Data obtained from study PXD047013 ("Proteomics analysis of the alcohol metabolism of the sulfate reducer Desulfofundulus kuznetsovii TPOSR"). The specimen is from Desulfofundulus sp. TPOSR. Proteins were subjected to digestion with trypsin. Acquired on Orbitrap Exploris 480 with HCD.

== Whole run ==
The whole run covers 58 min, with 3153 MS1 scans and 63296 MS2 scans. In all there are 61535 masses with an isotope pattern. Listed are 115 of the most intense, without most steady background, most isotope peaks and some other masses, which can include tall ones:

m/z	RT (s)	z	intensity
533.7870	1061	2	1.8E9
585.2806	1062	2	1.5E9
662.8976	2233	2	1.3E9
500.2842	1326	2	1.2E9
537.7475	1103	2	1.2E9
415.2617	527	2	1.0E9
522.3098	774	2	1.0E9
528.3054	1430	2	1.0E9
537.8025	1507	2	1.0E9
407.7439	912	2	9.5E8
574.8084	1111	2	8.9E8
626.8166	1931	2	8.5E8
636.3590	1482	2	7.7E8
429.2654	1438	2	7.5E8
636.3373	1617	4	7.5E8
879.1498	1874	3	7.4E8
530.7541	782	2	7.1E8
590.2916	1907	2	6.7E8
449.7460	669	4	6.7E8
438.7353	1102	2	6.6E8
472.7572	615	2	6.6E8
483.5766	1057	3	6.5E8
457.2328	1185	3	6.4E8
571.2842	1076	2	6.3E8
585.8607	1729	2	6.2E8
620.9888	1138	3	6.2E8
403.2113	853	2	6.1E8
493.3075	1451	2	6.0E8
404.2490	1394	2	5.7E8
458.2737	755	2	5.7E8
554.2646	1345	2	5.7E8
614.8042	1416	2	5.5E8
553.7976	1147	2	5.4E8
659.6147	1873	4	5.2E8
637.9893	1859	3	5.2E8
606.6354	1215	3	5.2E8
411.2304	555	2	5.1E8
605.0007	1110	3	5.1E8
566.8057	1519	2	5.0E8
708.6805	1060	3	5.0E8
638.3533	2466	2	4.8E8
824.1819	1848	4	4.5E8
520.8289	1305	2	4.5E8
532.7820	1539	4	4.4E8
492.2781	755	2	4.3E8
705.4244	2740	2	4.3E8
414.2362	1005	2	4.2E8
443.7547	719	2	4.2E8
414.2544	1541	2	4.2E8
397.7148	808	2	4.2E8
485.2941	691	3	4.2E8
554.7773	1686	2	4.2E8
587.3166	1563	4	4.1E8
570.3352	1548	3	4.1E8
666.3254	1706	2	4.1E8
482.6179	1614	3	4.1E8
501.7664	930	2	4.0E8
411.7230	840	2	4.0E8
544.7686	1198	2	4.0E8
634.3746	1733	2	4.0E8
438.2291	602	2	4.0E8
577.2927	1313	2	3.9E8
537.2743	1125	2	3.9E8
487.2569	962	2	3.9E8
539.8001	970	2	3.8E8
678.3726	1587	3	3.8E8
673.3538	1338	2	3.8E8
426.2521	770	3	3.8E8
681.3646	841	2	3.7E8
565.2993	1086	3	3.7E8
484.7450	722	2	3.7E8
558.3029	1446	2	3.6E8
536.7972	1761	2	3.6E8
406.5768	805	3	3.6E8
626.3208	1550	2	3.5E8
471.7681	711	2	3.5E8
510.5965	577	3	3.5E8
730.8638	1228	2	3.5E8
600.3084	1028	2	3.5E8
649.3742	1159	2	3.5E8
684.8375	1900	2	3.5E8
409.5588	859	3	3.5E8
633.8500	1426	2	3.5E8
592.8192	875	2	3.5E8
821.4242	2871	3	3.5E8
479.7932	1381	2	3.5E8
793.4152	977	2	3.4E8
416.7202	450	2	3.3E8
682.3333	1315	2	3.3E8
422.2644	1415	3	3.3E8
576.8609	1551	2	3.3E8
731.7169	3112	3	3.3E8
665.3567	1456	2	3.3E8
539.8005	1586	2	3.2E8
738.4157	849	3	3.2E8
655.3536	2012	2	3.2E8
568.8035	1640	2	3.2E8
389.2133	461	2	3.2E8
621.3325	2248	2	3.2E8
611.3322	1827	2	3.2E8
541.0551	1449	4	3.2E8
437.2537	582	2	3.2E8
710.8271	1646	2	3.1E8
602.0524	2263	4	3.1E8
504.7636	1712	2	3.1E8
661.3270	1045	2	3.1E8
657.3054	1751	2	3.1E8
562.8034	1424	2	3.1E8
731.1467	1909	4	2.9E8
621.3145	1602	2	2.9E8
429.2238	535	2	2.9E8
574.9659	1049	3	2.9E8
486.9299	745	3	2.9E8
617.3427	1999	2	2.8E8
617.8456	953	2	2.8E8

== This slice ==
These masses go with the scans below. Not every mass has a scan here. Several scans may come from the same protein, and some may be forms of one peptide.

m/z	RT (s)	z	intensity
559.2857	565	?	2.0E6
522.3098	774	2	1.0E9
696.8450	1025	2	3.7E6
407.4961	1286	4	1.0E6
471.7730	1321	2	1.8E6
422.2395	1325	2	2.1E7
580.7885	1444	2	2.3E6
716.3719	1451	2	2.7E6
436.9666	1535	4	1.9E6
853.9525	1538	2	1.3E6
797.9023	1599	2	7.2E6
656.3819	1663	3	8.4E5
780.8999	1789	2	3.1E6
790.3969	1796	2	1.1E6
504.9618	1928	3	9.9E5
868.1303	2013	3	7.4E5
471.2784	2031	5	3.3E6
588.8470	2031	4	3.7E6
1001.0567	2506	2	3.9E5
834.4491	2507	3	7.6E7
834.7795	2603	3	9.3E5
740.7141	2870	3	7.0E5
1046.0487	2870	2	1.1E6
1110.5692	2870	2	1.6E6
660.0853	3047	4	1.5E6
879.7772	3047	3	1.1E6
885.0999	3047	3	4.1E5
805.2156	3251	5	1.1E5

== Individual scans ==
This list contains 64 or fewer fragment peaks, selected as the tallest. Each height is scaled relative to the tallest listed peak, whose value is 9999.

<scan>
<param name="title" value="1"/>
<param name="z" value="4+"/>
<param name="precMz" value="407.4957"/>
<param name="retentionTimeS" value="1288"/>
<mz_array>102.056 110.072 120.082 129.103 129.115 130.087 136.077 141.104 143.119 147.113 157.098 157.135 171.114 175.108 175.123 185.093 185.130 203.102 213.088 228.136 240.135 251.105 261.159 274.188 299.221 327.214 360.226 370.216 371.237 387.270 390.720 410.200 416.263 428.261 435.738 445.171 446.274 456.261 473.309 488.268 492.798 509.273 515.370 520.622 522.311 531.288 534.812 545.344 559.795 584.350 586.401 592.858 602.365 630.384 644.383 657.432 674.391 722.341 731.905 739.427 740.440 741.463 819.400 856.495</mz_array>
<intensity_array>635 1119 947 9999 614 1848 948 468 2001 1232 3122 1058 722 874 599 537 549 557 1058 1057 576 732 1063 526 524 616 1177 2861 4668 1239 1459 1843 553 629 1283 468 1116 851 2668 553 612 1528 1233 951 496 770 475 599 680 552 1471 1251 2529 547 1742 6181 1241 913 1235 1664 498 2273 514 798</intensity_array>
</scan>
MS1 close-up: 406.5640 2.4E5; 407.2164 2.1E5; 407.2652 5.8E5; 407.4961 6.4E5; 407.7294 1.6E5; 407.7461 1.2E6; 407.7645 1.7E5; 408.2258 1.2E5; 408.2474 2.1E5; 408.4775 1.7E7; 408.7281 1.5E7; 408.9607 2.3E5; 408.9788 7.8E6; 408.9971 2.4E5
Top hit: RGIEKAVDKAVEAIK
Conf.: 90%
From: Chaperonin GroEL (groEL, A0A1M6E6S5, Desulfofundulus thermosubterraneus)
Peak assignments: 129.103 (y1-H2O), 130.087 (y1-NH3), 147.113 (y1), 456.261 (b4), 102.056 (immonium E), 428.261 (a4), 327.214 (b3), 129.115 (a1), 584.350 (b5), 630.384 (y6), 299.221 (a3), 522.311 (y10++), 534.812 (b10++)
Likely interfering peptide: APDYSIKDPEKLVR (4+), giving 274.188 (y2), 387.270 (y3), 515.370 (y4), 741.463 (y6), 856.495 (y7)

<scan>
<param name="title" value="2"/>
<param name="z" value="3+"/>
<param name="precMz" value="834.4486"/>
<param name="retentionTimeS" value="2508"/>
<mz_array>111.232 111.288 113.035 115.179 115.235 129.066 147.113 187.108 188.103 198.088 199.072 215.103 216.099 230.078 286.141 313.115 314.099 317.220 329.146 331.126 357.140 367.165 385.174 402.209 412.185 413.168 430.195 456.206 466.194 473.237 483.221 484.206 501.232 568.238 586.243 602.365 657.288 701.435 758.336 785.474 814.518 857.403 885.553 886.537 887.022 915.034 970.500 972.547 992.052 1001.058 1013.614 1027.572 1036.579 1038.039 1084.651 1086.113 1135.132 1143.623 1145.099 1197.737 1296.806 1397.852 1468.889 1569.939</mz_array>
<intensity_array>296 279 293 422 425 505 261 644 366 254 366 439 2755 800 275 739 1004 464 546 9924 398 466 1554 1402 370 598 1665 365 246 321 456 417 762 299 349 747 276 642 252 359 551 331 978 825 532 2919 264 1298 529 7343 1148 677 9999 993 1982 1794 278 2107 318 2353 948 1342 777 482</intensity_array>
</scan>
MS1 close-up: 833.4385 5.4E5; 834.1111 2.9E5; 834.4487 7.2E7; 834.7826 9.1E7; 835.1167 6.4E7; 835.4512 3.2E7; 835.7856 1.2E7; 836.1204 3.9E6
Top hit: TNDVAGDGTTTATVLAQAIVREGLK
Conf.: 99%
From: Chaperonin GroEL (groEL, A0A1M6E6S5, Desulfofundulus thermosubterraneus)
Peak assignments: 1036.579 (y21++), 331.126 (b3), 1001.058 (y20++), 915.034 (y18++), 216.099 (b2), 1197.737 (y11), 1143.623 (y23++), 1084.651 (y10), 1086.113 (y22++), 430.195 (b4), 1397.852 (y13), 972.547 (y19++), 1013.614 (y9), 314.099 (b3-NH3), 885.553 (y8), 1296.806 (y12), 230.078 (internal ND), 1468.889 (y14), 501.232 (b5), 602.365 (y5), 313.115 (b3-H2O), 1027.572 (y21-H2O++), 187.108 (internal DV-CO), 701.435 (y6), 413.168 (b4-NH3), 814.518 (y7), 329.146 (internal NDV), 992.052 (y20-H2O++), 129.066 (internal AG), 1569.939 (y15), 317.220 (y3), 483.221 (b5-H2O), 215.103 (internal DV), 484.206 (b5-NH3), 412.185 (b4-H2O), 188.103 (a2), 199.072 (b2-NH3), 785.474 (y15++), 473.237 (a5), 286.141 (internal DVA), 147.113 (y1), 198.088 (b2-H2O)

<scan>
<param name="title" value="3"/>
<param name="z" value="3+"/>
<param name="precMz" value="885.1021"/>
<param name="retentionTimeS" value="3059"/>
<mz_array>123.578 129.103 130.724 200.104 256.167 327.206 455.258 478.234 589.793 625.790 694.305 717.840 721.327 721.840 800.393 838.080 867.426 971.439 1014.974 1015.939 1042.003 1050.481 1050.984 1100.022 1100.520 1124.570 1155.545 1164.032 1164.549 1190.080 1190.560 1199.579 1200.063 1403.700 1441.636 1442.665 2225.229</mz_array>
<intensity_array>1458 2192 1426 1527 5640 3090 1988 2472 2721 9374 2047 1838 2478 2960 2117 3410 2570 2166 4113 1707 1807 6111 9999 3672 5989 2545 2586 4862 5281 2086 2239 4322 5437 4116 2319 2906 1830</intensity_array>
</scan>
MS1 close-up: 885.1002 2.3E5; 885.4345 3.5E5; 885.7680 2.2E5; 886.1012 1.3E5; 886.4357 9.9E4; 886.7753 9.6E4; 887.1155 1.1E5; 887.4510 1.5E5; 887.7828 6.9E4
Top hit: AAIAQVASISANDPSIGELISEAMEK with a potassium ion in place of a proton (+37.956 Da); the site is not settled
Conf.: 40%
Runners-up: something unlisted 60%
From: Chaperonin GroEL (groEL, A0A1M6E6S5, Desulfofundulus thermosubterraneus), if the peptide is right
Peak assignments: 1050.984 (y20++ isotope), 1050.481 (y20++), 1100.520 (y21++ isotope), 256.167 (b3), 1164.032 (y22++), 1199.579 (y23++), 1403.700 (y13), 1014.974 (y19++), 1100.022 (y21++), 327.206 (b4), 1155.545 (y22-NH3++), 478.234 (y4), 1190.560 (y23-H2O++), 129.103 (y1-H2O), 971.439 (y18++), 694.305 (y6), 455.258 (b5)

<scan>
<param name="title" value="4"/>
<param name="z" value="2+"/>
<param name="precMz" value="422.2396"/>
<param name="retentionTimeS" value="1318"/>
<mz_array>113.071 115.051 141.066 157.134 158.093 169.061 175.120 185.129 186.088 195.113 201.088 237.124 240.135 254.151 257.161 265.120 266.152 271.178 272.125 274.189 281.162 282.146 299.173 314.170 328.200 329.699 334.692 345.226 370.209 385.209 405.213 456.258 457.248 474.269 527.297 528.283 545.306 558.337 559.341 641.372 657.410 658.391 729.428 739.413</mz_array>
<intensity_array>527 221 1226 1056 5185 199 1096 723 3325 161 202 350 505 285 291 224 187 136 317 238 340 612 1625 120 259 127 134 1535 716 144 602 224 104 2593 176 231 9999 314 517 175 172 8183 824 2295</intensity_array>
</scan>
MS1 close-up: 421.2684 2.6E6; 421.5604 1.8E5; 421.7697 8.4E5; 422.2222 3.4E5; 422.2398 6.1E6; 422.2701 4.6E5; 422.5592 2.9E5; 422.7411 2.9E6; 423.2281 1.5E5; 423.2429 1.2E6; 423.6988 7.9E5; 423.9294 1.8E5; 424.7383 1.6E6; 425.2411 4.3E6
Top hit: NALAEAVR
Conf.: 99%
From: Chaperonin GroEL (groEL, A0A1M6E6S5, Desulfofundulus thermosubterraneus)
Peak assignments: 545.306 (y5), 658.391 (y6), 158.093 (a2), 186.088 (b2), 474.269 (y4), 299.173 (b3), 345.226 (y3), 175.120 (y1), 157.134 (internal AL-CO), 729.428 (y7), 185.129 (internal AL), 370.209 (b4), 282.146 (b3-NH3), 281.162 (b3-H2O), 272.125 (internal AEA), 257.161 (y2-NH3), 328.200 (y3-NH3), 274.189 (y2), 528.283 (y5-NH3), 456.258 (y4-H2O), 201.088 (internal AE), 169.061 (b2-NH3), 527.297 (y5-H2O), 385.209 (internal ALAE), 271.178 (a3), 329.699 (y6++), 314.170 (internal LAE)

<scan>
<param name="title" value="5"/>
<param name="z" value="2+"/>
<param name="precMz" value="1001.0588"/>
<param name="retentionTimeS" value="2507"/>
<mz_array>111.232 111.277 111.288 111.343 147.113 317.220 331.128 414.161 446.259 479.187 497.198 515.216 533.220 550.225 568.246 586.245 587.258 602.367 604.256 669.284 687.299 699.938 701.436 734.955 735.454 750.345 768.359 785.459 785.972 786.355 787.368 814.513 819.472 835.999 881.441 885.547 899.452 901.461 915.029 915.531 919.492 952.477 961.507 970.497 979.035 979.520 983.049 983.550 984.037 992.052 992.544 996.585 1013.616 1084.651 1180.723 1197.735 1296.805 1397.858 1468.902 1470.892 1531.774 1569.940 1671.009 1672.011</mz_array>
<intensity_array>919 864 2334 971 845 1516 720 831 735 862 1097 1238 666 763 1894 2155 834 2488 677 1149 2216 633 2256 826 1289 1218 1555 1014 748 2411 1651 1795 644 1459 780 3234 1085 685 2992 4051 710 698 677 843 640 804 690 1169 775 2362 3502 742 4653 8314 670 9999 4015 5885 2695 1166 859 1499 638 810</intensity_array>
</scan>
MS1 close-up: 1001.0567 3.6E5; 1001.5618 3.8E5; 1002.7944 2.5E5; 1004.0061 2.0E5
Against scan 2, the neutral mass is about 500.22 Da lighter. The two peak together, so the shorter may have broken off the longer in the ion source. The peaks in common include that scan's y10, y11, y12, y13, y14, y15, y15++ and y18++. Moved by the same mass, divided by the ion's charge: scan 2's y22++ to 835.999 (y16++ here).
Top hit: GDGTTTATVLAQAIVREGLK
Conf.: 99%
From: Chaperonin GroEL (groEL, A0A1M6E6S5, Desulfofundulus thermosubterraneus)
Peak assignments: 1197.735 (y11), 1084.651 (y10), 1397.858 (y13), 1013.616 (y9), 915.531 (y18++ isotope), 1296.805 (y12), 992.544 (p-NH3++), 885.547 (y8), 915.029 (y18++), 1468.902 (y14), 602.367 (y5), 786.355 (b9-H2O), 992.052 (p-H2O++), 701.436 (y6), 687.299 (b8-H2O), 586.245 (b7-H2O), 814.513 (y7), 317.220 (y3), 1569.940 (y15), 835.999 (y16++), 735.454 (y14++ isotope), 515.216 (b6-H2O), 899.452 (b10-H2O), 785.459 (y15++), 147.113 (y1), 970.497 (b11-H2O), 414.161 (b5-H2O), 734.955 (y14++), 1672.011 (y16 isotope), 996.585 (y9-NH3), 446.259 (y4), 331.128 (b4), 919.492 (b19-NH3++), 604.256 (b7), 1180.723 (y11-NH3), 533.220 (b6), 1671.009 (y16)

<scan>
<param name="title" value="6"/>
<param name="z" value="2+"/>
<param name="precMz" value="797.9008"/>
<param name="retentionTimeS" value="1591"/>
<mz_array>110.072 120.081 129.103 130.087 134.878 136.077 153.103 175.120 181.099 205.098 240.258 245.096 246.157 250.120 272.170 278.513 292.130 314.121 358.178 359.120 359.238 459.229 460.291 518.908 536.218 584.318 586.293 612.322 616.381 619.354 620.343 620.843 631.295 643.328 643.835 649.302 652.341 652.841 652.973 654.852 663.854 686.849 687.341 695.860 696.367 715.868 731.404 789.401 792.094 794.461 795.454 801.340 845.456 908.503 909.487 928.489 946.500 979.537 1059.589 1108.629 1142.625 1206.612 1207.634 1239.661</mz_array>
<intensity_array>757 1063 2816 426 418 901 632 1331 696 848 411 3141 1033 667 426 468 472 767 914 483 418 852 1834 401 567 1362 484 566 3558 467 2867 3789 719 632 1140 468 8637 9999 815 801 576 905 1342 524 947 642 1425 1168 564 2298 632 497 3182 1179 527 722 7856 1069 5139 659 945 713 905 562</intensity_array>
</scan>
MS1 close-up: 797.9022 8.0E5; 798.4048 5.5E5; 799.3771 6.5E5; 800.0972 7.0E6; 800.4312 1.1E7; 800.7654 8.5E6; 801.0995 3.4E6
Top hit: FGSPM[Oxidation]ITNDGVTIAR
Conf.: 99%
From: Chaperonin GroEL (groEL, A0A1M6E6S5, Desulfofundulus thermosubterraneus)
Peak assignments: 652.841 (y12++ isotope), 652.341 (y12++), 946.500 (y9), 1059.589 (y10), 620.843 (y12-CH4SO++ isotope), 616.381 (y6), 845.456 (y8), 245.096 (internal PM[Oxidation]), 620.343 (y12-CH4SO++), 460.291 (y4), 731.404 (y7), 687.341 (y13-NH3++), 175.120 (y1), 643.835 (y12-NH3++), 120.081 (immonium F), 246.157 (y2), 1142.625 (y11-CH4SO), 358.178 (internal PM[Oxidation]I), 686.849 (y13-H2O++), 459.229 (internal PM[Oxidation]IT), 205.098 (b2), 928.489 (y9-H2O), 631.295 (b6-H2O), 1206.612 (y11), 643.328 (y12-H2O++), 663.854 (y13-CH4SO++), 536.218 (b5), 695.860 (y13++), 292.130 (b3), 649.302 (b6), 359.238 (y3)

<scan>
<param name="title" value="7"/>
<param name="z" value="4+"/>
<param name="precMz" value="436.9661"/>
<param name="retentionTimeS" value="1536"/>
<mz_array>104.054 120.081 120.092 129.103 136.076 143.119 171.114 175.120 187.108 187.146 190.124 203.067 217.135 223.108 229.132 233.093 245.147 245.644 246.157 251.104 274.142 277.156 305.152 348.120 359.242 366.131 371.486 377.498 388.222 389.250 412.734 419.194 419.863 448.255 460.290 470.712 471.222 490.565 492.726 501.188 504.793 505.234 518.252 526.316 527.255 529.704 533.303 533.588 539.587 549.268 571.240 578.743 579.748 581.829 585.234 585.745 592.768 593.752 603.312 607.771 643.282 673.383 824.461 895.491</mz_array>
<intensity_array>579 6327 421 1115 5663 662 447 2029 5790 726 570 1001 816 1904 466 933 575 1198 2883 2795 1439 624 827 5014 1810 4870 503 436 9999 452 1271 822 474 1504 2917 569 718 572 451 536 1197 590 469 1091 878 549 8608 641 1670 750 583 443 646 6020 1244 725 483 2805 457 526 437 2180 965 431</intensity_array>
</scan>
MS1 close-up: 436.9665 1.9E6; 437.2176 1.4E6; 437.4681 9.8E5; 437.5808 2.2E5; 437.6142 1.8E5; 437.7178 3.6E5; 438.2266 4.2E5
Top hit: KFGSPMITNDGVTIAR plus a calcium ion in place of two protons (+37.947 Da), site not determined
Conf.: 40%
Runners-up: something unlisted 60%
From: Chaperonin GroEL (groEL, A0A1M6E6S5, Desulfofundulus thermosubterraneus), if the peptide is right
Peak assignments: 120.081 (immonium F), 460.290 (y4), 246.157 (y2), 593.752 (b11++), 175.120 (y1), 359.242 (y3), 585.234 (b11-NH3++), 549.268 (y10++), 104.054 (immonium M), 229.132 (y2-NH3), 492.726 (y9++), 643.282 (b12++)

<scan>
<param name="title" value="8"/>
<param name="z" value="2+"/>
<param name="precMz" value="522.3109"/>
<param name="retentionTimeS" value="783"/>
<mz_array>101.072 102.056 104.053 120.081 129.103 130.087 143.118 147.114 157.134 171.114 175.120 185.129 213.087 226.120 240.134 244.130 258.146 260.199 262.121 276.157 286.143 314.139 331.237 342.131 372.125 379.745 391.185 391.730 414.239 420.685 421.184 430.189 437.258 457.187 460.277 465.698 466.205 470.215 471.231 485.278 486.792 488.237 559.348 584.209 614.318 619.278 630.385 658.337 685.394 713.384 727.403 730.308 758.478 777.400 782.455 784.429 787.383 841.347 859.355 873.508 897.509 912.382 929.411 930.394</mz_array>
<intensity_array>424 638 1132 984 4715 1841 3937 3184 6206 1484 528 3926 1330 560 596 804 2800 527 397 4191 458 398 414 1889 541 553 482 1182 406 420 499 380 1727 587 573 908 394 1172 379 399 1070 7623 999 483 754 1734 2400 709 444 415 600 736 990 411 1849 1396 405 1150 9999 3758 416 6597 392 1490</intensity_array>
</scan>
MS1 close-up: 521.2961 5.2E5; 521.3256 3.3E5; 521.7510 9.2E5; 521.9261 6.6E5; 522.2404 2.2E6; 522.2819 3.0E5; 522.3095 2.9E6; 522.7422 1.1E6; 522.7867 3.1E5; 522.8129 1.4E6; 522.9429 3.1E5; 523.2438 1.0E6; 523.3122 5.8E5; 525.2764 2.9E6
Top hit: AVDKAVEAIK
Conf.: 99%
From: Chaperonin GroEL (groEL, A0A1M6E6S5, Desulfofundulus thermosubterraneus)
Peak assignments: 129.103 (y1-H2O), 143.118 (a2), 873.508 (y8), 147.114 (y1), 258.146 (a3), 630.385 (y6), 130.087 (y1-NH3), 437.258 (y8++), 171.114 (b2), 784.429 (b8), 486.792 (y9++), 559.348 (y5), 758.478 (y7), 102.056 (immonium E), 460.277 (y4), 379.745 (y7++), 260.199 (y2), 286.143 (b3), 685.394 (a7), 897.509 (b9), 713.384 (b7), 331.237 (y3), 414.239 (b4), 485.278 (b5)

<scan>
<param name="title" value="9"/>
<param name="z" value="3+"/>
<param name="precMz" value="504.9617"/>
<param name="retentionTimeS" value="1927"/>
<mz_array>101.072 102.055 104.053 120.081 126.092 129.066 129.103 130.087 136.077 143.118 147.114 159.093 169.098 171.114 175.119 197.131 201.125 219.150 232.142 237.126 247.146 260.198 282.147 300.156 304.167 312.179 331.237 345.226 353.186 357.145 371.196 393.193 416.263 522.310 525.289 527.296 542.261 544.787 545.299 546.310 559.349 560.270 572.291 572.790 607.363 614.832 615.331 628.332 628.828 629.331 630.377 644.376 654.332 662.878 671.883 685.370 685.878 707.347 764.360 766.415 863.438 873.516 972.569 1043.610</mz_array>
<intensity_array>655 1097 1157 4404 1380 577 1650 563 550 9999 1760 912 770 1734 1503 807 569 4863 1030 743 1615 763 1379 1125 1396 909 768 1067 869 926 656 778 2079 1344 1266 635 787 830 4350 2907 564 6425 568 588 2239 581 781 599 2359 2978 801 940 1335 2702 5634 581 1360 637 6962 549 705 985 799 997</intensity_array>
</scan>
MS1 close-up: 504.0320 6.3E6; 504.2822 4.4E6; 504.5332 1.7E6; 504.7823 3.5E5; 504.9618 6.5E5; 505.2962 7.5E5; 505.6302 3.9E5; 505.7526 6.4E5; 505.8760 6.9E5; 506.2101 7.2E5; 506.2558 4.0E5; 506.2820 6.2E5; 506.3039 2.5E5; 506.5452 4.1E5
Relative to scan 1, this peptide measures about 114.09 Da lighter. Shared peaks include that scan's y1, y6 and y10++.
Top hit: GIEK[Acetyl]AVDKAVEAIK
Conf.: 99%
From: Chaperonin GroEL (groEL, A0A1M6E6S5, Desulfofundulus thermosubterraneus)
Peak assignments: 143.118 (a2), 671.883 (y12++), 662.878 (y12-H2O++), 607.363 (y11++), 147.114 (y1), 171.114 (b2), 129.103 (y1-H2O), 126.092 (immonium K(ac)-NH3), 282.147 (b3-H2O), 522.310 (y10++), 300.156 (b3), 102.055 (immonium E), 1043.610 (y10), 873.516 (y8), 312.179 (b6-NH3++), 353.186 (internal EK[Acetyl]A-H2O), 630.377 (y6), 972.569 (y9), 331.237 (y3), 260.198 (y2), 371.196 (internal EK[Acetyl]A), 527.296 (b10++), 559.349 (y5), 130.087 (y1-NH3)

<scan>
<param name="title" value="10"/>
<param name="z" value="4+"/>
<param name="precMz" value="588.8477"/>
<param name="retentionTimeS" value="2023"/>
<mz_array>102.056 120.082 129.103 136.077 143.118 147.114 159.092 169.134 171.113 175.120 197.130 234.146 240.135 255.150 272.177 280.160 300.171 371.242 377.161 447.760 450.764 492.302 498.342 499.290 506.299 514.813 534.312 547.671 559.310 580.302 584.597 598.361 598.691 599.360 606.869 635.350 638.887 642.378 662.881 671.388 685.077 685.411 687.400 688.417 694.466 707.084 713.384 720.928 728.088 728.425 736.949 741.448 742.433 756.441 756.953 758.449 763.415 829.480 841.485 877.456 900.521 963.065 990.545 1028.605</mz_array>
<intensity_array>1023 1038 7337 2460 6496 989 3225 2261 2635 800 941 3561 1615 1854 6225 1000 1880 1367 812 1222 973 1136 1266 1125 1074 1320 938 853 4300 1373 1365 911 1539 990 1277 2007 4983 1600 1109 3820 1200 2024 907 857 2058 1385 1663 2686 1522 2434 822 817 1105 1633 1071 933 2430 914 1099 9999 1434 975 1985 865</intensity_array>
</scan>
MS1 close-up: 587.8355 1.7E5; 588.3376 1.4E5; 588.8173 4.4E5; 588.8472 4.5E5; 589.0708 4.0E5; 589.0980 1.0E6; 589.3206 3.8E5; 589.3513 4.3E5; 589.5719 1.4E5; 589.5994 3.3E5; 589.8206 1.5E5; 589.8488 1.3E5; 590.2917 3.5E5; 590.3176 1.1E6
Top hit: GIEKAVDKAVEAIKAAAKPVESK
Conf.: 99%
From: Chaperonin GroEL (groEL, A0A1M6E6S5, Desulfofundulus thermosubterraneus)
Peak assignments: 129.103 (y1-H2O), 143.118 (a2), 559.310 (y5), 671.388 (y13++), 234.146 (y2), 720.928 (y14++), 171.113 (b2), 728.425 (y21+++ isotope), 169.134 (internal PV-CO), 685.411 (y20+++ isotope), 713.384 (b7), 756.441 (y15++), 642.378 (y19+++), 598.691 (b18+++), 728.088 (y21+++), 900.521 (y9), 707.084 (b21+++), 584.597 (p-NH3++++), 514.813 (y10++), 606.869 (y12++), 447.760 (b9-H2O++), 685.077 (y20+++), 499.290 (b5), 662.881 (b13++), 841.485 (b8), 506.299 (b10++), 102.056 (immonium E), 280.160 (y5++), 147.114 (y1), 963.065 (y19++), 450.764 (y9++), 197.130 (internal PV), 758.449 (y7), 829.480 (y8), 598.361 (b6), 687.400 (y6), 1028.605 (y10)

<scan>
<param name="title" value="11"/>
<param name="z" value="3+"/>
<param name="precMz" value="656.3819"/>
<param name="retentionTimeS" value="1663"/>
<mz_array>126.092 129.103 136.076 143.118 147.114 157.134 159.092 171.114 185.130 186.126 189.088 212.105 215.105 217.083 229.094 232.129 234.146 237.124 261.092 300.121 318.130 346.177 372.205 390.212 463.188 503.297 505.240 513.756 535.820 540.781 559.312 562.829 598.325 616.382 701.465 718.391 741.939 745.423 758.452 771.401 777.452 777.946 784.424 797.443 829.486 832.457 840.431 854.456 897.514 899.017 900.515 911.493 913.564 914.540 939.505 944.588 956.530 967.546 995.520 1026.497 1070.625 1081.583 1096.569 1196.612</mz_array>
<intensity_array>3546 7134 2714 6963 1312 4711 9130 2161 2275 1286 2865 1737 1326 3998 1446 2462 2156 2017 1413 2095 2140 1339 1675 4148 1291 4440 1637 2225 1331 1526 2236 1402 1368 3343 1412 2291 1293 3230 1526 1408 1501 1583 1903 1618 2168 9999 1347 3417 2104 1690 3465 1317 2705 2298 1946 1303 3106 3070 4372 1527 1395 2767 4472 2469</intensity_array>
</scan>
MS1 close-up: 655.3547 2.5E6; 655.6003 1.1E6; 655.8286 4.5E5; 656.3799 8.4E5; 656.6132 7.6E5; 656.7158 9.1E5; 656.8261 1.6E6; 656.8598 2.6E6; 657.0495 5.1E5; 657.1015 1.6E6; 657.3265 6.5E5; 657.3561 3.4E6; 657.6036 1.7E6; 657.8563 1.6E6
Compared with scan 10, this peptide measures about 385.24 Da lighter. Recurring here: scan 10's y1, y2, y5, y7, y8 and y9.
Top hit: AVDKAVEAIK[Acetyl]AAAKPVESK
Conf.: 99%
From: Chaperonin GroEL (groEL, A0A1M6E6S5, Desulfofundulus thermosubterraneus)
Peak assignments: 129.103 (y1-H2O), 143.118 (a2), 126.092 (immonium K(ac)-NH3), 900.515 (y9), 559.312 (y5), 829.486 (y8), 171.114 (b2), 234.146 (y2), 897.514 (b9), 784.424 (b8), 899.017 (y17++), 758.452 (y7), 777.452 (y15++), 1070.625 (y10), 535.820 (y10++), 147.114 (y1), 741.939 (y14++)
Likely interfering peptide: SETYSELLSAGR (2+), giving 217.083 (b2), 318.130 (b3), 390.212 (y4), 503.297 (y5), 616.382 (y6), 745.423 (y7), 832.457 (y8), 995.520 (y9), 1096.569 (y10)

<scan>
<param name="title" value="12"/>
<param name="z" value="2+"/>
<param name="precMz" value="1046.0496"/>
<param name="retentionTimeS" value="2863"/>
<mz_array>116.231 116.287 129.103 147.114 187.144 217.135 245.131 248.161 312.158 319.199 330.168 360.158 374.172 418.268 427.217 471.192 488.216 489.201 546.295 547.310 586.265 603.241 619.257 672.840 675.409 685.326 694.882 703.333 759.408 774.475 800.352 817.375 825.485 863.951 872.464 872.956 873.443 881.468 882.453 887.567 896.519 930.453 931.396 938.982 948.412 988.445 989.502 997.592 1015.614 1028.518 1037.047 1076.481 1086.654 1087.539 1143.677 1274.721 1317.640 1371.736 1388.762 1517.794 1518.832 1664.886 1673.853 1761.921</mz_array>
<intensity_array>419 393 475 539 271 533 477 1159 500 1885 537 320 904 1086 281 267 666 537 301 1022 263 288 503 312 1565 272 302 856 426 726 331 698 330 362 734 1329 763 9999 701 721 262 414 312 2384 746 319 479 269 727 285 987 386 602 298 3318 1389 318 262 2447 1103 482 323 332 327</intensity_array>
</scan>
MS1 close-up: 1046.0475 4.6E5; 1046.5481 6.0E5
Top hit: LTDPFENMGAQLVKEVATK
Conf.: 99%
From: Chaperonin GroEL (groEL, A0A1M6E6S5, Desulfofundulus thermosubterraneus)
Peak assignments: 881.468 (y16++), 1143.677 (y11), 1388.762 (y13), 938.982 (y17++), 319.199 (y3), 675.409 (y6), 1274.721 (y12), 872.956 (y16-NH3++), 248.161 (y2), 1517.794 (y14), 418.268 (y4), 547.310 (y5), 1037.047 (p-H2O++), 374.172 (internal PFE), 703.333 (b6), 948.412 (b8), 872.464 (y16-H2O++), 1015.614 (y9), 774.475 (y7), 887.567 (y8), 817.375 (b7), 488.216 (internal PFEN), 1086.654 (y10), 147.114 (y1), 489.201 (internal DPFE), 330.168 (b3), 217.135 (internal PF-CO), 619.257 (internal PFENM), 312.158 (b3-H2O), 989.502 (y18++), 245.131 (internal PF), 129.103 (y1-H2O), 759.408 (y14++), 1076.481 (b10), 800.352 (b7-NH3), 1761.921 (y16), 1664.886 (y15), 360.158 (internal DPF), 931.396 (b8-NH3), 694.882 (y13++), 427.217 (b4), 685.326 (b6-H2O), 187.144 (a2), 1371.736 (y13-NH3)

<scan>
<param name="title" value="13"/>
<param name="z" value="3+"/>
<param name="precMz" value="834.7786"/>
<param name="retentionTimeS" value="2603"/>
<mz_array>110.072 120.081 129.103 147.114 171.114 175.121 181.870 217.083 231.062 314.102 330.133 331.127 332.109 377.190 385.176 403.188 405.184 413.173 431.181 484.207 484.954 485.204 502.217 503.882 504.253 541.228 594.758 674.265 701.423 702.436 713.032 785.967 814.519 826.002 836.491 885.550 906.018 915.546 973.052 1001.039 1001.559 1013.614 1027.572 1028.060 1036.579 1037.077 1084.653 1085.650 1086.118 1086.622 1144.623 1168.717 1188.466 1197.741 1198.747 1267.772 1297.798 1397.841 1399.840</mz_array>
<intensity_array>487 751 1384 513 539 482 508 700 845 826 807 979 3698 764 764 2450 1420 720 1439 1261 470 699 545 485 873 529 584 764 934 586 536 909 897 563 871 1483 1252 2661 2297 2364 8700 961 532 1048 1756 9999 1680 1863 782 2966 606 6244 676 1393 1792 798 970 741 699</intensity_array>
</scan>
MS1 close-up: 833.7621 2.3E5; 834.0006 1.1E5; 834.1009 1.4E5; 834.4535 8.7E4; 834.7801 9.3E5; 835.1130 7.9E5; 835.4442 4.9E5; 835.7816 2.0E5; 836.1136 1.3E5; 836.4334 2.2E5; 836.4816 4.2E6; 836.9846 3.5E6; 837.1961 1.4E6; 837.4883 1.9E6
Relative to scan 2, the neutral mass is about 0.99 Da heavier. The peaks in common include scan 2's y8, y9, y10, y11, y13, y20++, y21++ and y22++. Moved by the same mass: scan 2's b2 to 217.083, b3 to 332.109, b4 to 431.181, b5 to 502.217.
Top hit: TN[Deamidated]DVAGDGTTTATVLAQAIVREGLK
Conf.: 98%
From: Chaperonin GroEL (groEL, A0A1M6E6S5, Desulfofundulus thermosubterraneus)
Peak assignments: 332.109 (b3), 1001.039 (y20++), 1085.650 (y10 isotope), 1198.747 (y11 isotope), 1036.579 (y21++), 1084.653 (y10), 885.550 (y8), 431.181 (b4), 1197.741 (y11), 129.103 (y1-H2O), 484.207 (b5-H2O), 906.018 (y18-H2O++), 1028.060 (y21-NH3++), 331.127 (internal GDGT), 1013.614 (y9), 701.423 (y6), 814.519 (y7), 314.102 (b3-H2O), 330.133 (internal N[Deamidated]DV), 1086.118 (y22++), 674.265 (b7), 1397.841 (y13), 413.173 (b4-H2O), 217.083 (b2), 502.217 (b5), 1027.572 (y21-H2O++), 541.228 (b6-H2O), 147.114 (y1)

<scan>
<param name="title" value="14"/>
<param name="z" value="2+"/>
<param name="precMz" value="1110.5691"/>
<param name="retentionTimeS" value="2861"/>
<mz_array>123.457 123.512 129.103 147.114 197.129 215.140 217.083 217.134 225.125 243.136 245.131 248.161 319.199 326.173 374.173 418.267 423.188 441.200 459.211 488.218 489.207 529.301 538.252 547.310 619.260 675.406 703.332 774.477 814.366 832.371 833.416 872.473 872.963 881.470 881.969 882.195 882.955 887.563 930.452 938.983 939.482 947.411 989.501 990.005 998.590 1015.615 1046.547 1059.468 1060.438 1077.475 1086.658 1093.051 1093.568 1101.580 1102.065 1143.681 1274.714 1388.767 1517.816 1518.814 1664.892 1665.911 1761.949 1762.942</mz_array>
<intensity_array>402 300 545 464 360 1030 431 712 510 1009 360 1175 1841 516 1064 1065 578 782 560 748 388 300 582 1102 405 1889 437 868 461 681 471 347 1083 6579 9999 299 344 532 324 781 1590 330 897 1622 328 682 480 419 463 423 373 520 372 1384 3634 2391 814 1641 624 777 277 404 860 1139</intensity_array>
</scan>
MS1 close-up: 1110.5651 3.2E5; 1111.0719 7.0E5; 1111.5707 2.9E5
Against scan 12, the neutral mass is about 129.04 Da heavier. The two peak together, so the shorter may have broken off the longer in the ion source. Recurring here: that scan's y12, y13, y14, y15, y16, y16++, y17++ and y18++. Moved by the same mass: that scan's b3 to 459.211 (b4 here), b6 to 832.371 (b7 here), b8 to 1077.475 (b9 here).
Top hit: ELTDPFENMGAQLVKEVATK
Conf.: 99%
From: Chaperonin GroEL (groEL, A0A1M6E6S5, Desulfofundulus thermosubterraneus)
Peak assignments: 881.969 (y16++ isotope), 881.470 (y16++), 1102.065 (p-NH3++), 1143.681 (y11), 675.406 (y6), 319.199 (y3), 1388.767 (y13), 990.005 (y18++ isotope), 939.482 (y17++ isotope), 1101.580 (p-H2O++), 248.161 (y2), 1762.942 (y16 isotope), 547.310 (y5), 872.963 (y16-NH3++), 418.267 (y4), 374.173 (internal PFE), 215.140 (a2), 243.136 (b2), 989.501 (y18++), 774.477 (y7), 1761.949 (y16), 1274.714 (y12), 441.200 (b4-H2O), 938.983 (y17++), 1518.814 (y14 isotope), 488.218 (internal PFEN), 217.134 (internal PF-CO), 1015.615 (y9), 832.371 (b7), 1517.816 (y14), 538.252 (b5-H2O), 459.211 (b4), 129.103 (y1-H2O), 887.563 (y8), 326.173 (b3-H2O), 225.125 (b2-H2O), 147.114 (y1), 1060.438 (b9-NH3), 814.366 (b7-H2O), 703.332 (b6), 217.083 (internal TD), 1077.475 (b9), 619.260 (internal PFENM), 1086.658 (y10), 245.131 (internal PF), 872.473 (y16-H2O++), 998.590 (y9-NH3), 529.301 (y5-H2O), 1664.892 (y15)

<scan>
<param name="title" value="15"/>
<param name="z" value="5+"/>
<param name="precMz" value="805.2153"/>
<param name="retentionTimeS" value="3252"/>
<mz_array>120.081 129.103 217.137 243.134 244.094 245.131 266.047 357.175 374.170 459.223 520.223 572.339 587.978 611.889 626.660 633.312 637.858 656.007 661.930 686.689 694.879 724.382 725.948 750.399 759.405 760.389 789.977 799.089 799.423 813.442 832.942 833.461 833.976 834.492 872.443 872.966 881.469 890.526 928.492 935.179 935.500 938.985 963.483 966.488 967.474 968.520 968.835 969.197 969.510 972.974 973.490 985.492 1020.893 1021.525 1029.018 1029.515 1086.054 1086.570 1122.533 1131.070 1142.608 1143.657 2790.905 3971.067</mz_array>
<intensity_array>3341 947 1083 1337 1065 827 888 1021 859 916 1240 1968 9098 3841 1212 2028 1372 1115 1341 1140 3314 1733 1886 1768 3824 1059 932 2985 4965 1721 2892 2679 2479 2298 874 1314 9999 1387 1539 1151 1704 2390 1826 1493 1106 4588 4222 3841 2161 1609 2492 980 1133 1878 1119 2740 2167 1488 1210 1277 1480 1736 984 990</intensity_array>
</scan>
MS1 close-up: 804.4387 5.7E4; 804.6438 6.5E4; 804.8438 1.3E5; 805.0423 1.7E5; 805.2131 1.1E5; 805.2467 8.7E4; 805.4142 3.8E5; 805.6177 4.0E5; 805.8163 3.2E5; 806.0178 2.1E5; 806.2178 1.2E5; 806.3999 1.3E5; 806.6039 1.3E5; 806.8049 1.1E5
Against scan 14, this peptide measures about 1801.92 Da heavier. Shared peaks include scan 14's y11, y16++ and y17++.
Top hit: FGSPMITNDGVTIAREIELTDPFENMGAQLVKEVATK
Conf.: 90%
From: Chaperonin GroEL (groEL, A0A1M6E6S5, Desulfofundulus thermosubterraneus)
Peak assignments: 881.469 (y16++), 587.978 (y16+++), 968.520 (y26+++), 759.405 (y14++), 120.081 (immonium F), 694.879 (y13++), 832.942 (y15++), 938.985 (y17++), 633.312 (b6), 572.339 (y11++), 750.399 (y14-H2O++), 1143.657 (y11), 966.488 (b18++), 637.858 (y12++), 243.134 (internal EI), 872.966 (y16-NH3++), 1131.070 (b21++), 520.223 (b5), 1122.533 (b21-NH3++), 217.137 (internal MI-CO), 244.094 (internal EN), 129.103 (y1-H2O), 872.443 (y16-H2O++), 374.170 (internal PFE), 245.131 (internal MI)

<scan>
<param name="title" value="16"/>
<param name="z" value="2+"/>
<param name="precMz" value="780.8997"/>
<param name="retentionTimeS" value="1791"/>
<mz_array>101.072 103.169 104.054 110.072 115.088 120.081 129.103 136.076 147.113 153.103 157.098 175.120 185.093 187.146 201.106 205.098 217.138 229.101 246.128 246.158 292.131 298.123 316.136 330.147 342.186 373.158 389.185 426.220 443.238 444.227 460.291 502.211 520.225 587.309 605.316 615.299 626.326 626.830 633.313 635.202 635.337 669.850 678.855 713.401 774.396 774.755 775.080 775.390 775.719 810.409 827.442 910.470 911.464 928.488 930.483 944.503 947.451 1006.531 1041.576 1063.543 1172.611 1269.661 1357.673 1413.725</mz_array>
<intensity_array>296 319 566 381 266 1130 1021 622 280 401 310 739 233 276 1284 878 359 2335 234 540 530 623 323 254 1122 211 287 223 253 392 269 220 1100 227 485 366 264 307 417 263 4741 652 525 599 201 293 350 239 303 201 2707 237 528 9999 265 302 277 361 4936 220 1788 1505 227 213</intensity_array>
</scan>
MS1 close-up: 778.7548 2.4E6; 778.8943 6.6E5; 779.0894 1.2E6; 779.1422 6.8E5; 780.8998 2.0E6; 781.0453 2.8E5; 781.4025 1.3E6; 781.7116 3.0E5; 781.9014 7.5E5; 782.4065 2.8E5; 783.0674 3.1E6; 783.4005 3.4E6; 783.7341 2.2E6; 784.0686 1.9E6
Compared with scan 6, the neutral mass is about 34.00 Da lighter. Shared peaks include that scan's b2, b3, y1, y2 and y4. Moved by the same mass, divided by the ion's charge: scan 6's y11 to 1172.611, y12++ to 635.337, y13++ to 678.855.
Top hit: FGSPMITND[Dehydrated]GVTIAR
Conf.: 80%
Runners-up: something unlisted 20%
From: Chaperonin GroEL (groEL, A0A1M6E6S5, Desulfofundulus thermosubterraneus), if the peptide is right
Peak assignments: 928.488 (y9), 1041.576 (y10), 635.337 (y12++), 827.442 (y8), 229.101 (internal PM), 1172.611 (y11), 1269.661 (y12), 201.106 (internal PM-CO), 120.081 (immonium F), 342.186 (internal PMI), 520.225 (b5), 129.103 (internal GV-CO), 205.098 (b2), 175.120 (y1), 669.850 (y13-H2O++), 298.123 (internal SPM-H2O), 713.401 (y7), 104.054 (immonium M), 246.158 (y2), 292.131 (b3), 911.464 (y9-NH3), 678.855 (y13++), 605.316 (a6), 633.313 (b6), 615.299 (b6-H2O), 316.136 (internal SPM), 157.098 (internal GV), 626.830 (y12-NH3++), 389.185 (b4), 460.291 (y4), 626.326 (y12-H2O++), 443.238 (internal PMIT), 910.470 (y9-H2O), 185.093 (internal SP), 502.211 (b5-H2O), 1413.725 (y14), 373.158 (internal GSPM), 810.409 (y8-NH3)

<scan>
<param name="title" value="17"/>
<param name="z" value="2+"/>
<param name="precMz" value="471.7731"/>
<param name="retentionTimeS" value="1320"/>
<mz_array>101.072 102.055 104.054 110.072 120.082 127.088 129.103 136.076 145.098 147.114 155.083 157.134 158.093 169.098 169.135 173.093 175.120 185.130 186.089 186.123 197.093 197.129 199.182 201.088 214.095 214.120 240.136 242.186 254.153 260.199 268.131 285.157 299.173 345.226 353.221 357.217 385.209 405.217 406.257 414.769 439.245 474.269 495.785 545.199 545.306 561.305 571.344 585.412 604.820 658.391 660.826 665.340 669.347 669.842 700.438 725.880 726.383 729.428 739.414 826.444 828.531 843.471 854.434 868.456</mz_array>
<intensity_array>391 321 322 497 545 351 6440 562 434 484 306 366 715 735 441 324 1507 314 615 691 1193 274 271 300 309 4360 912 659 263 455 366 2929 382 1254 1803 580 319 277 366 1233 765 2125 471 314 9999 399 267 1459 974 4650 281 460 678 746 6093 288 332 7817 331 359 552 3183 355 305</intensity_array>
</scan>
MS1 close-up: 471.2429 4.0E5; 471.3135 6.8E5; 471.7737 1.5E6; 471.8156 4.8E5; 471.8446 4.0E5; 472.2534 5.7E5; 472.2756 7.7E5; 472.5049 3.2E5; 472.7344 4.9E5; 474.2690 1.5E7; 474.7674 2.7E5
Relative to scan 4, the neutral mass is about 99.07 Da heavier. Recurring here: that scan's y1, y3, y4, y5, y6 and y7. Moved by the same mass: that scan's b2 to 285.157 (b3 here).
Top hit: VNALAEAVR
Conf.: 99%
From: Chaperonin GroEL (groEL, A0A1M6E6S5, Desulfofundulus thermosubterraneus)
Peak assignments: 545.306 (y5), 729.428 (y7), 658.391 (y6), 214.120 (b2), 843.471 (y8), 285.157 (b3), 474.269 (y4), 175.120 (y1), 345.226 (y3), 197.093 (b2-NH3), 158.093 (y1-NH3), 186.123 (a2), 186.089 (internal NA), 299.173 (internal NAL), 157.134 (internal AL-CO), 268.131 (b3-NH3), 826.444 (y8-NH3), 173.093 (internal AE-CO), 102.055 (immonium E), 385.209 (internal ALAE), 185.130 (internal AL), 201.088 (internal AE)

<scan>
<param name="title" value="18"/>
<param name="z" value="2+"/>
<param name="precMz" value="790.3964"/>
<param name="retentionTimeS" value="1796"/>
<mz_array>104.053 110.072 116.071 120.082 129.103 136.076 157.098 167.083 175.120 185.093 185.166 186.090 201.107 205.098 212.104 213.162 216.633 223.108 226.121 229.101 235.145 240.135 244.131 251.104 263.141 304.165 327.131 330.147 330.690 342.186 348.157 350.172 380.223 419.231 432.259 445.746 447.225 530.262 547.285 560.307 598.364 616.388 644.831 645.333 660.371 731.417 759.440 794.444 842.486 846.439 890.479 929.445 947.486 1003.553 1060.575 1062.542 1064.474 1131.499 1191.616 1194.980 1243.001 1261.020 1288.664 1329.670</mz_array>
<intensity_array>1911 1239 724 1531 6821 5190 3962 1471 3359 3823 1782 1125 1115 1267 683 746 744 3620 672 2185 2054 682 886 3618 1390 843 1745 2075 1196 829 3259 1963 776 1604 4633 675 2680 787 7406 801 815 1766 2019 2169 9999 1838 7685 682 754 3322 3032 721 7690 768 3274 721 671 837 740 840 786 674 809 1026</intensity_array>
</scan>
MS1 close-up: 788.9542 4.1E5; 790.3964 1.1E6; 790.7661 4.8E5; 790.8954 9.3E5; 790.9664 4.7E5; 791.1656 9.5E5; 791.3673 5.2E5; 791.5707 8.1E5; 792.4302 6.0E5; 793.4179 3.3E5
Relative to scan 6, the neutral mass is about 15.01 Da lighter. Shared peaks include that scan's b2, y1, y6 and y7. Shifted by that mass, divided by the ion's charge: that scan's y11 to 1191.616, y12++ to 644.831.
Top hit: FGSPMITN[Deamidated]DGVTIAR
Conf.: 99%
From: Chaperonin GroEL (groEL, A0A1M6E6S5, Desulfofundulus thermosubterraneus)
Peak assignments: 947.486 (y9), 175.120 (y1), 846.439 (y8), 1060.575 (y10), 645.333 (y12++ isotope), 644.831 (y12++), 104.053 (immonium M), 731.417 (y7), 616.388 (y6), 120.082 (immonium F), 205.098 (b2), 342.186 (internal PMI), 598.364 (y6-H2O), 1288.664 (y12), 1191.616 (y11)

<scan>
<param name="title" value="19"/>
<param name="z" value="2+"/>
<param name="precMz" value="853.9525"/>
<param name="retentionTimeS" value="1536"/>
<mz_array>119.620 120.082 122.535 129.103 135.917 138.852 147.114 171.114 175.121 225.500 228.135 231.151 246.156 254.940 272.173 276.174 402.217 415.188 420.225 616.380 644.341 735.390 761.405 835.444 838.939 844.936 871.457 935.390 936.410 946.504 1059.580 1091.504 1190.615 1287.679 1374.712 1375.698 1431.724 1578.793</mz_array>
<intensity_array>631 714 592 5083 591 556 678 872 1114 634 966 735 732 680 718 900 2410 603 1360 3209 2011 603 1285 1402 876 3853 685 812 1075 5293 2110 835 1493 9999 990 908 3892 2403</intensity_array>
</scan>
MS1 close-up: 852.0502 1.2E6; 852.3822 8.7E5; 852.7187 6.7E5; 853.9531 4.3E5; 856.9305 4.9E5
Relative to scan 6, this peptide measures about 112.10 Da heavier. Recurring here: that scan's y1, y2, y6, y9 and y10. Shifted by that mass: scan 6's b6 to 761.405 (b7 here).
Top hit: KFGSPMITNDGVTIAR
Conf.: 99%
From: Chaperonin GroEL (groEL, A0A1M6E6S5, Desulfofundulus thermosubterraneus)
Peak assignments: 1287.679 (y12), 946.504 (y9), 1431.724 (y14), 844.936 (p-H2O++), 616.380 (y6), 402.217 (b4-H2O), 1578.793 (y15), 1059.580 (y10), 644.341 (y12++), 1190.615 (y11), 420.225 (b4), 761.405 (b7), 175.121 (y1), 1374.712 (y13), 276.174 (b2), 1091.504 (b10), 246.156 (y2), 120.082 (immonium F)

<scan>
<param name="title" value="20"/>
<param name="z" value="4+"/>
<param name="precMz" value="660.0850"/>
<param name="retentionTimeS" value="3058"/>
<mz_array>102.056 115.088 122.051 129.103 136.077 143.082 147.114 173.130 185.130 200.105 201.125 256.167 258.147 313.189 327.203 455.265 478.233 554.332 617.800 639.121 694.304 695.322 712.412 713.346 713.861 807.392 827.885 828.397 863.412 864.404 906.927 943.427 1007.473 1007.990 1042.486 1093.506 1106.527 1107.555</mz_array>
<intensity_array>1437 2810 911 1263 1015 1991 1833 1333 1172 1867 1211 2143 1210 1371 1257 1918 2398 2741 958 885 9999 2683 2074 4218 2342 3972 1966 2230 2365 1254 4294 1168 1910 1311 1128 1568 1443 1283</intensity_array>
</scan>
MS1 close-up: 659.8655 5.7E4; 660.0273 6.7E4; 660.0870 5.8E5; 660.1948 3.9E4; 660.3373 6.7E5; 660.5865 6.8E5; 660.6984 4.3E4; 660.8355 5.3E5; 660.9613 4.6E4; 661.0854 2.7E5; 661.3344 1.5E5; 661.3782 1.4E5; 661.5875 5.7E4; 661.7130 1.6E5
Top hit: AAIAQVASISANDPSIGELISEAMEK, carrying a sodium ion in place of a proton (+21.982 Da) at an undetermined site
Conf.: 90%
From: Chaperonin GroEL (groEL, A0A1M6E6S5, Desulfofundulus thermosubterraneus)
Peak assignments: 694.304 (y6), 906.927 (y17++), 807.392 (y7), 115.088 (a2), 554.332 (b6), 478.233 (y4), 863.412 (y16++), 256.167 (b3), 712.412 (b8), 143.082 (b2), 827.885 (y15++), 455.265 (b5), 200.105 (internal AQ), 147.114 (y1), 1106.527 (y10), 102.056 (immonium E), 313.189 (internal IAQ), 173.130 (internal SI-CO), 129.103 (y1-H2O), 327.203 (b4), 201.125 (internal SI), 258.147 (y2-H2O), 185.130 (internal AI), 1042.486 (y20++)

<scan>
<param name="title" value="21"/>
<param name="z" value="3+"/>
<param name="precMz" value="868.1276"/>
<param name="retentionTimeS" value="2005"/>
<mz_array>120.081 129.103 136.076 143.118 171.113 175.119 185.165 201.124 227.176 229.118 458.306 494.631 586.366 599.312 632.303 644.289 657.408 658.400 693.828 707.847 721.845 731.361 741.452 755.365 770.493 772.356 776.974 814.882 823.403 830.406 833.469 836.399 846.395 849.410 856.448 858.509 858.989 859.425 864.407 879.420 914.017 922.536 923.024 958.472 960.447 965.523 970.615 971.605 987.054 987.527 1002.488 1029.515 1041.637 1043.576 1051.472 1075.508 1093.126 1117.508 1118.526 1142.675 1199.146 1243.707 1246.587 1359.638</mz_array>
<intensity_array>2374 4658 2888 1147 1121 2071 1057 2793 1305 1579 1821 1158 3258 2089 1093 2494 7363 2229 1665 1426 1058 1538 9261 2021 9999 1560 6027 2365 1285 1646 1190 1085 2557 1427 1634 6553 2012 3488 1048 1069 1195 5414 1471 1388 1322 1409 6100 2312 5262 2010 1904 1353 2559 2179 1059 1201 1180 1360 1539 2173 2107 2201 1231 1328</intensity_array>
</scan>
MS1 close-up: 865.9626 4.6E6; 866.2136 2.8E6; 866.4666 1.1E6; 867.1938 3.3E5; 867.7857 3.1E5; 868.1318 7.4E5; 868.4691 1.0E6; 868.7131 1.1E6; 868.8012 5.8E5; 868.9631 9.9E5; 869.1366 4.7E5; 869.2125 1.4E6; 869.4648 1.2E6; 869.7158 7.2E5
Top hit: EVATKTNDVAGDGTTTATVLAQAIVR
Conf.: 90%
From: Chaperonin GroEL (groEL, A0A1M6E6S5, Desulfofundulus thermosubterraneus)
Peak assignments: 770.493 (y7), 657.408 (y6), 970.615 (y9), 859.425 (b8), 586.366 (y5), 201.124 (a2), 1041.637 (y10), 1142.675 (y11), 175.119 (y1), 458.306 (y4), 229.118 (b2), 772.356 (b16-H2O++), 958.472 (b9), 1029.515 (b10), 1359.638 (b14), 721.845 (b15-H2O++)
Likely interfering peptide: ILNPAKTPPFYIEDGVDVDENVR (3+), giving 227.176 (b2), 632.303 (y5), 846.395 (y7), 1002.488 (y9), 1117.508 (y10)

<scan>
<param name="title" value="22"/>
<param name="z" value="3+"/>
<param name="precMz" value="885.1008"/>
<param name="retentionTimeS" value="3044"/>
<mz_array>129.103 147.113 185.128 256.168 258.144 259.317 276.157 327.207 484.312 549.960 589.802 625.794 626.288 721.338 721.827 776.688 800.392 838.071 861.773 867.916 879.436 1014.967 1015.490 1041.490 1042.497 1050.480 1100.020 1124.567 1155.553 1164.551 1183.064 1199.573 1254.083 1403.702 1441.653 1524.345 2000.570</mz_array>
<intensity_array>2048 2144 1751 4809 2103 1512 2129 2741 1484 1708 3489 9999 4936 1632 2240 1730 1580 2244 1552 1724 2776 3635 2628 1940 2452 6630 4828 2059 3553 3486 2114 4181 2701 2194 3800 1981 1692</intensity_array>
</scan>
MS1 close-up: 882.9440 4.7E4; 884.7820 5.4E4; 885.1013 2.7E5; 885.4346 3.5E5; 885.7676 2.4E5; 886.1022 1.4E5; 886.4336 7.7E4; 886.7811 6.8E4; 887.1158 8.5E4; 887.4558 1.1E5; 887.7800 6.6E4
Top hit: AAIAQVASISANDPSIGELISEAMEK plus a calcium ion in place of two protons (+37.947 Da), site not determined
Conf.: 40%
Runners-up: something unlisted 60%
From: Chaperonin GroEL (groEL, A0A1M6E6S5, Desulfofundulus thermosubterraneus), if the peptide is right
Peak assignments: 1050.480 (y20++), 1100.020 (y21++), 256.168 (b3), 1199.573 (y23++), 1441.653 (y13), 1014.967 (y19++), 1155.553 (y22-NH3++), 879.436 (p-NH3+++), 327.207 (b4), 147.113 (y1), 276.157 (y2), 258.144 (y2-H2O), 129.103 (y1-H2O), 1041.490 (y20-H2O++), 721.338 (y13++)

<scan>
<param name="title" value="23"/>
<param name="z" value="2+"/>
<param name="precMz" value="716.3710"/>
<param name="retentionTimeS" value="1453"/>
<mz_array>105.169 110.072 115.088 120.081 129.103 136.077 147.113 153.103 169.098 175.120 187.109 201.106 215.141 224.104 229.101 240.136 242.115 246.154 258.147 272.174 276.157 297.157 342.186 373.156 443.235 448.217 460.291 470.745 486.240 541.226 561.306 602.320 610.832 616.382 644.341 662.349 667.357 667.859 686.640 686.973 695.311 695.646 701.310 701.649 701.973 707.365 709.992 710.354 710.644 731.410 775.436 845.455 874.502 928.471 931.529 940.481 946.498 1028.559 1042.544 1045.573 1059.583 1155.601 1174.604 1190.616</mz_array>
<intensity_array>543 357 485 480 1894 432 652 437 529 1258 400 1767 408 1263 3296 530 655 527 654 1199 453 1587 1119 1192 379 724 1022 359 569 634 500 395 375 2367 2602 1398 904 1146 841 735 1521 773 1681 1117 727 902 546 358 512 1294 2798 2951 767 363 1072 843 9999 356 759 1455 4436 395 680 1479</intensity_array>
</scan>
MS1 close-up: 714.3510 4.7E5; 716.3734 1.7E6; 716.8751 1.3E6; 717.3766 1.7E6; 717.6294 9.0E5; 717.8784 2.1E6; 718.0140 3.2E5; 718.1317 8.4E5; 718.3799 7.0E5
Against scan 19, the neutral mass is about 275.16 Da lighter. Shared peaks include that scan's y1, y2, y6, y9, y10, y11 and y12++. Shifted by that mass: that scan's b7 to 486.240 (b5 here).
Top hit: GSPMITNDGVTIAR
Conf.: 99%
From: Chaperonin GroEL (groEL, A0A1M6E6S5, Desulfofundulus thermosubterraneus)
Peak assignments: 946.498 (y9), 1059.583 (y10), 229.101 (internal PM), 845.455 (y8), 644.341 (y12++), 616.382 (y6), 201.106 (internal PM-CO), 1190.616 (y11), 731.410 (y7), 224.104 (b3-H2O), 175.120 (y1), 373.156 (b4), 342.186 (internal PMI), 460.291 (y4), 707.365 (p-H2O++), 1042.544 (y10-NH3), 242.115 (b3), 258.147 (internal GVT), 486.240 (b5), 240.136 (internal GVT-H2O), 246.154 (y2), 215.141 (internal IT), 443.235 (internal PMIT)

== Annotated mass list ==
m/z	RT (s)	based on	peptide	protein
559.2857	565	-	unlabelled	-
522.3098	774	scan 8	AVDKAVEAIK	groEL
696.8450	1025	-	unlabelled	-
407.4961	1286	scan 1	RGIEKAVDKAVEAIK	groEL
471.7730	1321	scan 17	VNALAEAVR	groEL
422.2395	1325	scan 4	NALAEAVR	groEL
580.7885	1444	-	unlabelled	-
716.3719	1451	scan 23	GSPMITNDGVTIAR	groEL
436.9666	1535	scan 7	KFGSPMITNDGVTIAR + a calcium ion in place of two protons (+37.947 Da) (site open) (only a guess)	groEL, if the peptide is right
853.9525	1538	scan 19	KFGSPMITNDGVTIAR	groEL
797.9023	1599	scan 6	FGSPM[Oxidation]ITNDGVTIAR	groEL
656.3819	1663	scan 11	AVDKAVEAIK[Acetyl]AAAKPVESK	groEL
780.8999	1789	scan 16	FGSPMITND[Dehydrated]GVTIAR (uncertain)	groEL, if the peptide is right
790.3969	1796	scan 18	FGSPMITN[Deamidated]DGVTIAR	groEL
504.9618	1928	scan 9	GIEK[Acetyl]AVDKAVEAIK	groEL
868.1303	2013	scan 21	EVATKTNDVAGDGTTTATVLAQAIVR	groEL
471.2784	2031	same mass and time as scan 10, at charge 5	GIEKAVDKAVEAIKAAAKPVESK	groEL
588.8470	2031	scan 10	GIEKAVDKAVEAIKAAAKPVESK	groEL
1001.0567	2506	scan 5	GDGTTTATVLAQAIVREGLK	groEL
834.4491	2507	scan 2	TNDVAGDGTTTATVLAQAIVREGLK	groEL
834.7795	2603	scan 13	TN[Deamidated]DVAGDGTTTATVLAQAIVREGLK	groEL
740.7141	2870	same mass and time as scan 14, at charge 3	ELTDPFENMGAQLVKEVATK	groEL
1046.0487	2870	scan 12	LTDPFENMGAQLVKEVATK	groEL
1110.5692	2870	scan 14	ELTDPFENMGAQLVKEVATK	groEL
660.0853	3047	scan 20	AAIAQVASISANDPSIGELISEAMEK plus a sodium ion in place of a proton (+21.982 Da), site not determined	groEL
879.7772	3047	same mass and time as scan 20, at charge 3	AAIAQVASISANDPSIGELISEAMEK and a sodium ion in place of a proton (+21.982 Da), position not fixed by the fragments	groEL
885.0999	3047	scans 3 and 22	AAIAQVASISANDPSIGELISEAMEK, carrying a potassium ion in place of a proton (+37.956 Da) at an undetermined site (only a guess)	groEL, if the peptide is right
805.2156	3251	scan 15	FGSPMITNDGVTIAREIELTDPFENMGAQLVKEVATK	groEL

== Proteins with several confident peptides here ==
- Scans 1, 2, 4, 5, 6, 8, 9, 10, 11, 12, 13, 14, 15, 17, 18, 19, 20, 21 and 23: 17 peptides of Chaperonin GroEL (groEL, A0A1M6E6S5, Desulfofundulus thermosubterraneus). These scans cover residues 20-28, 43-105 and 118-167 of its 539 residues. Scans 3, 7, 16 and 22 may belong here too.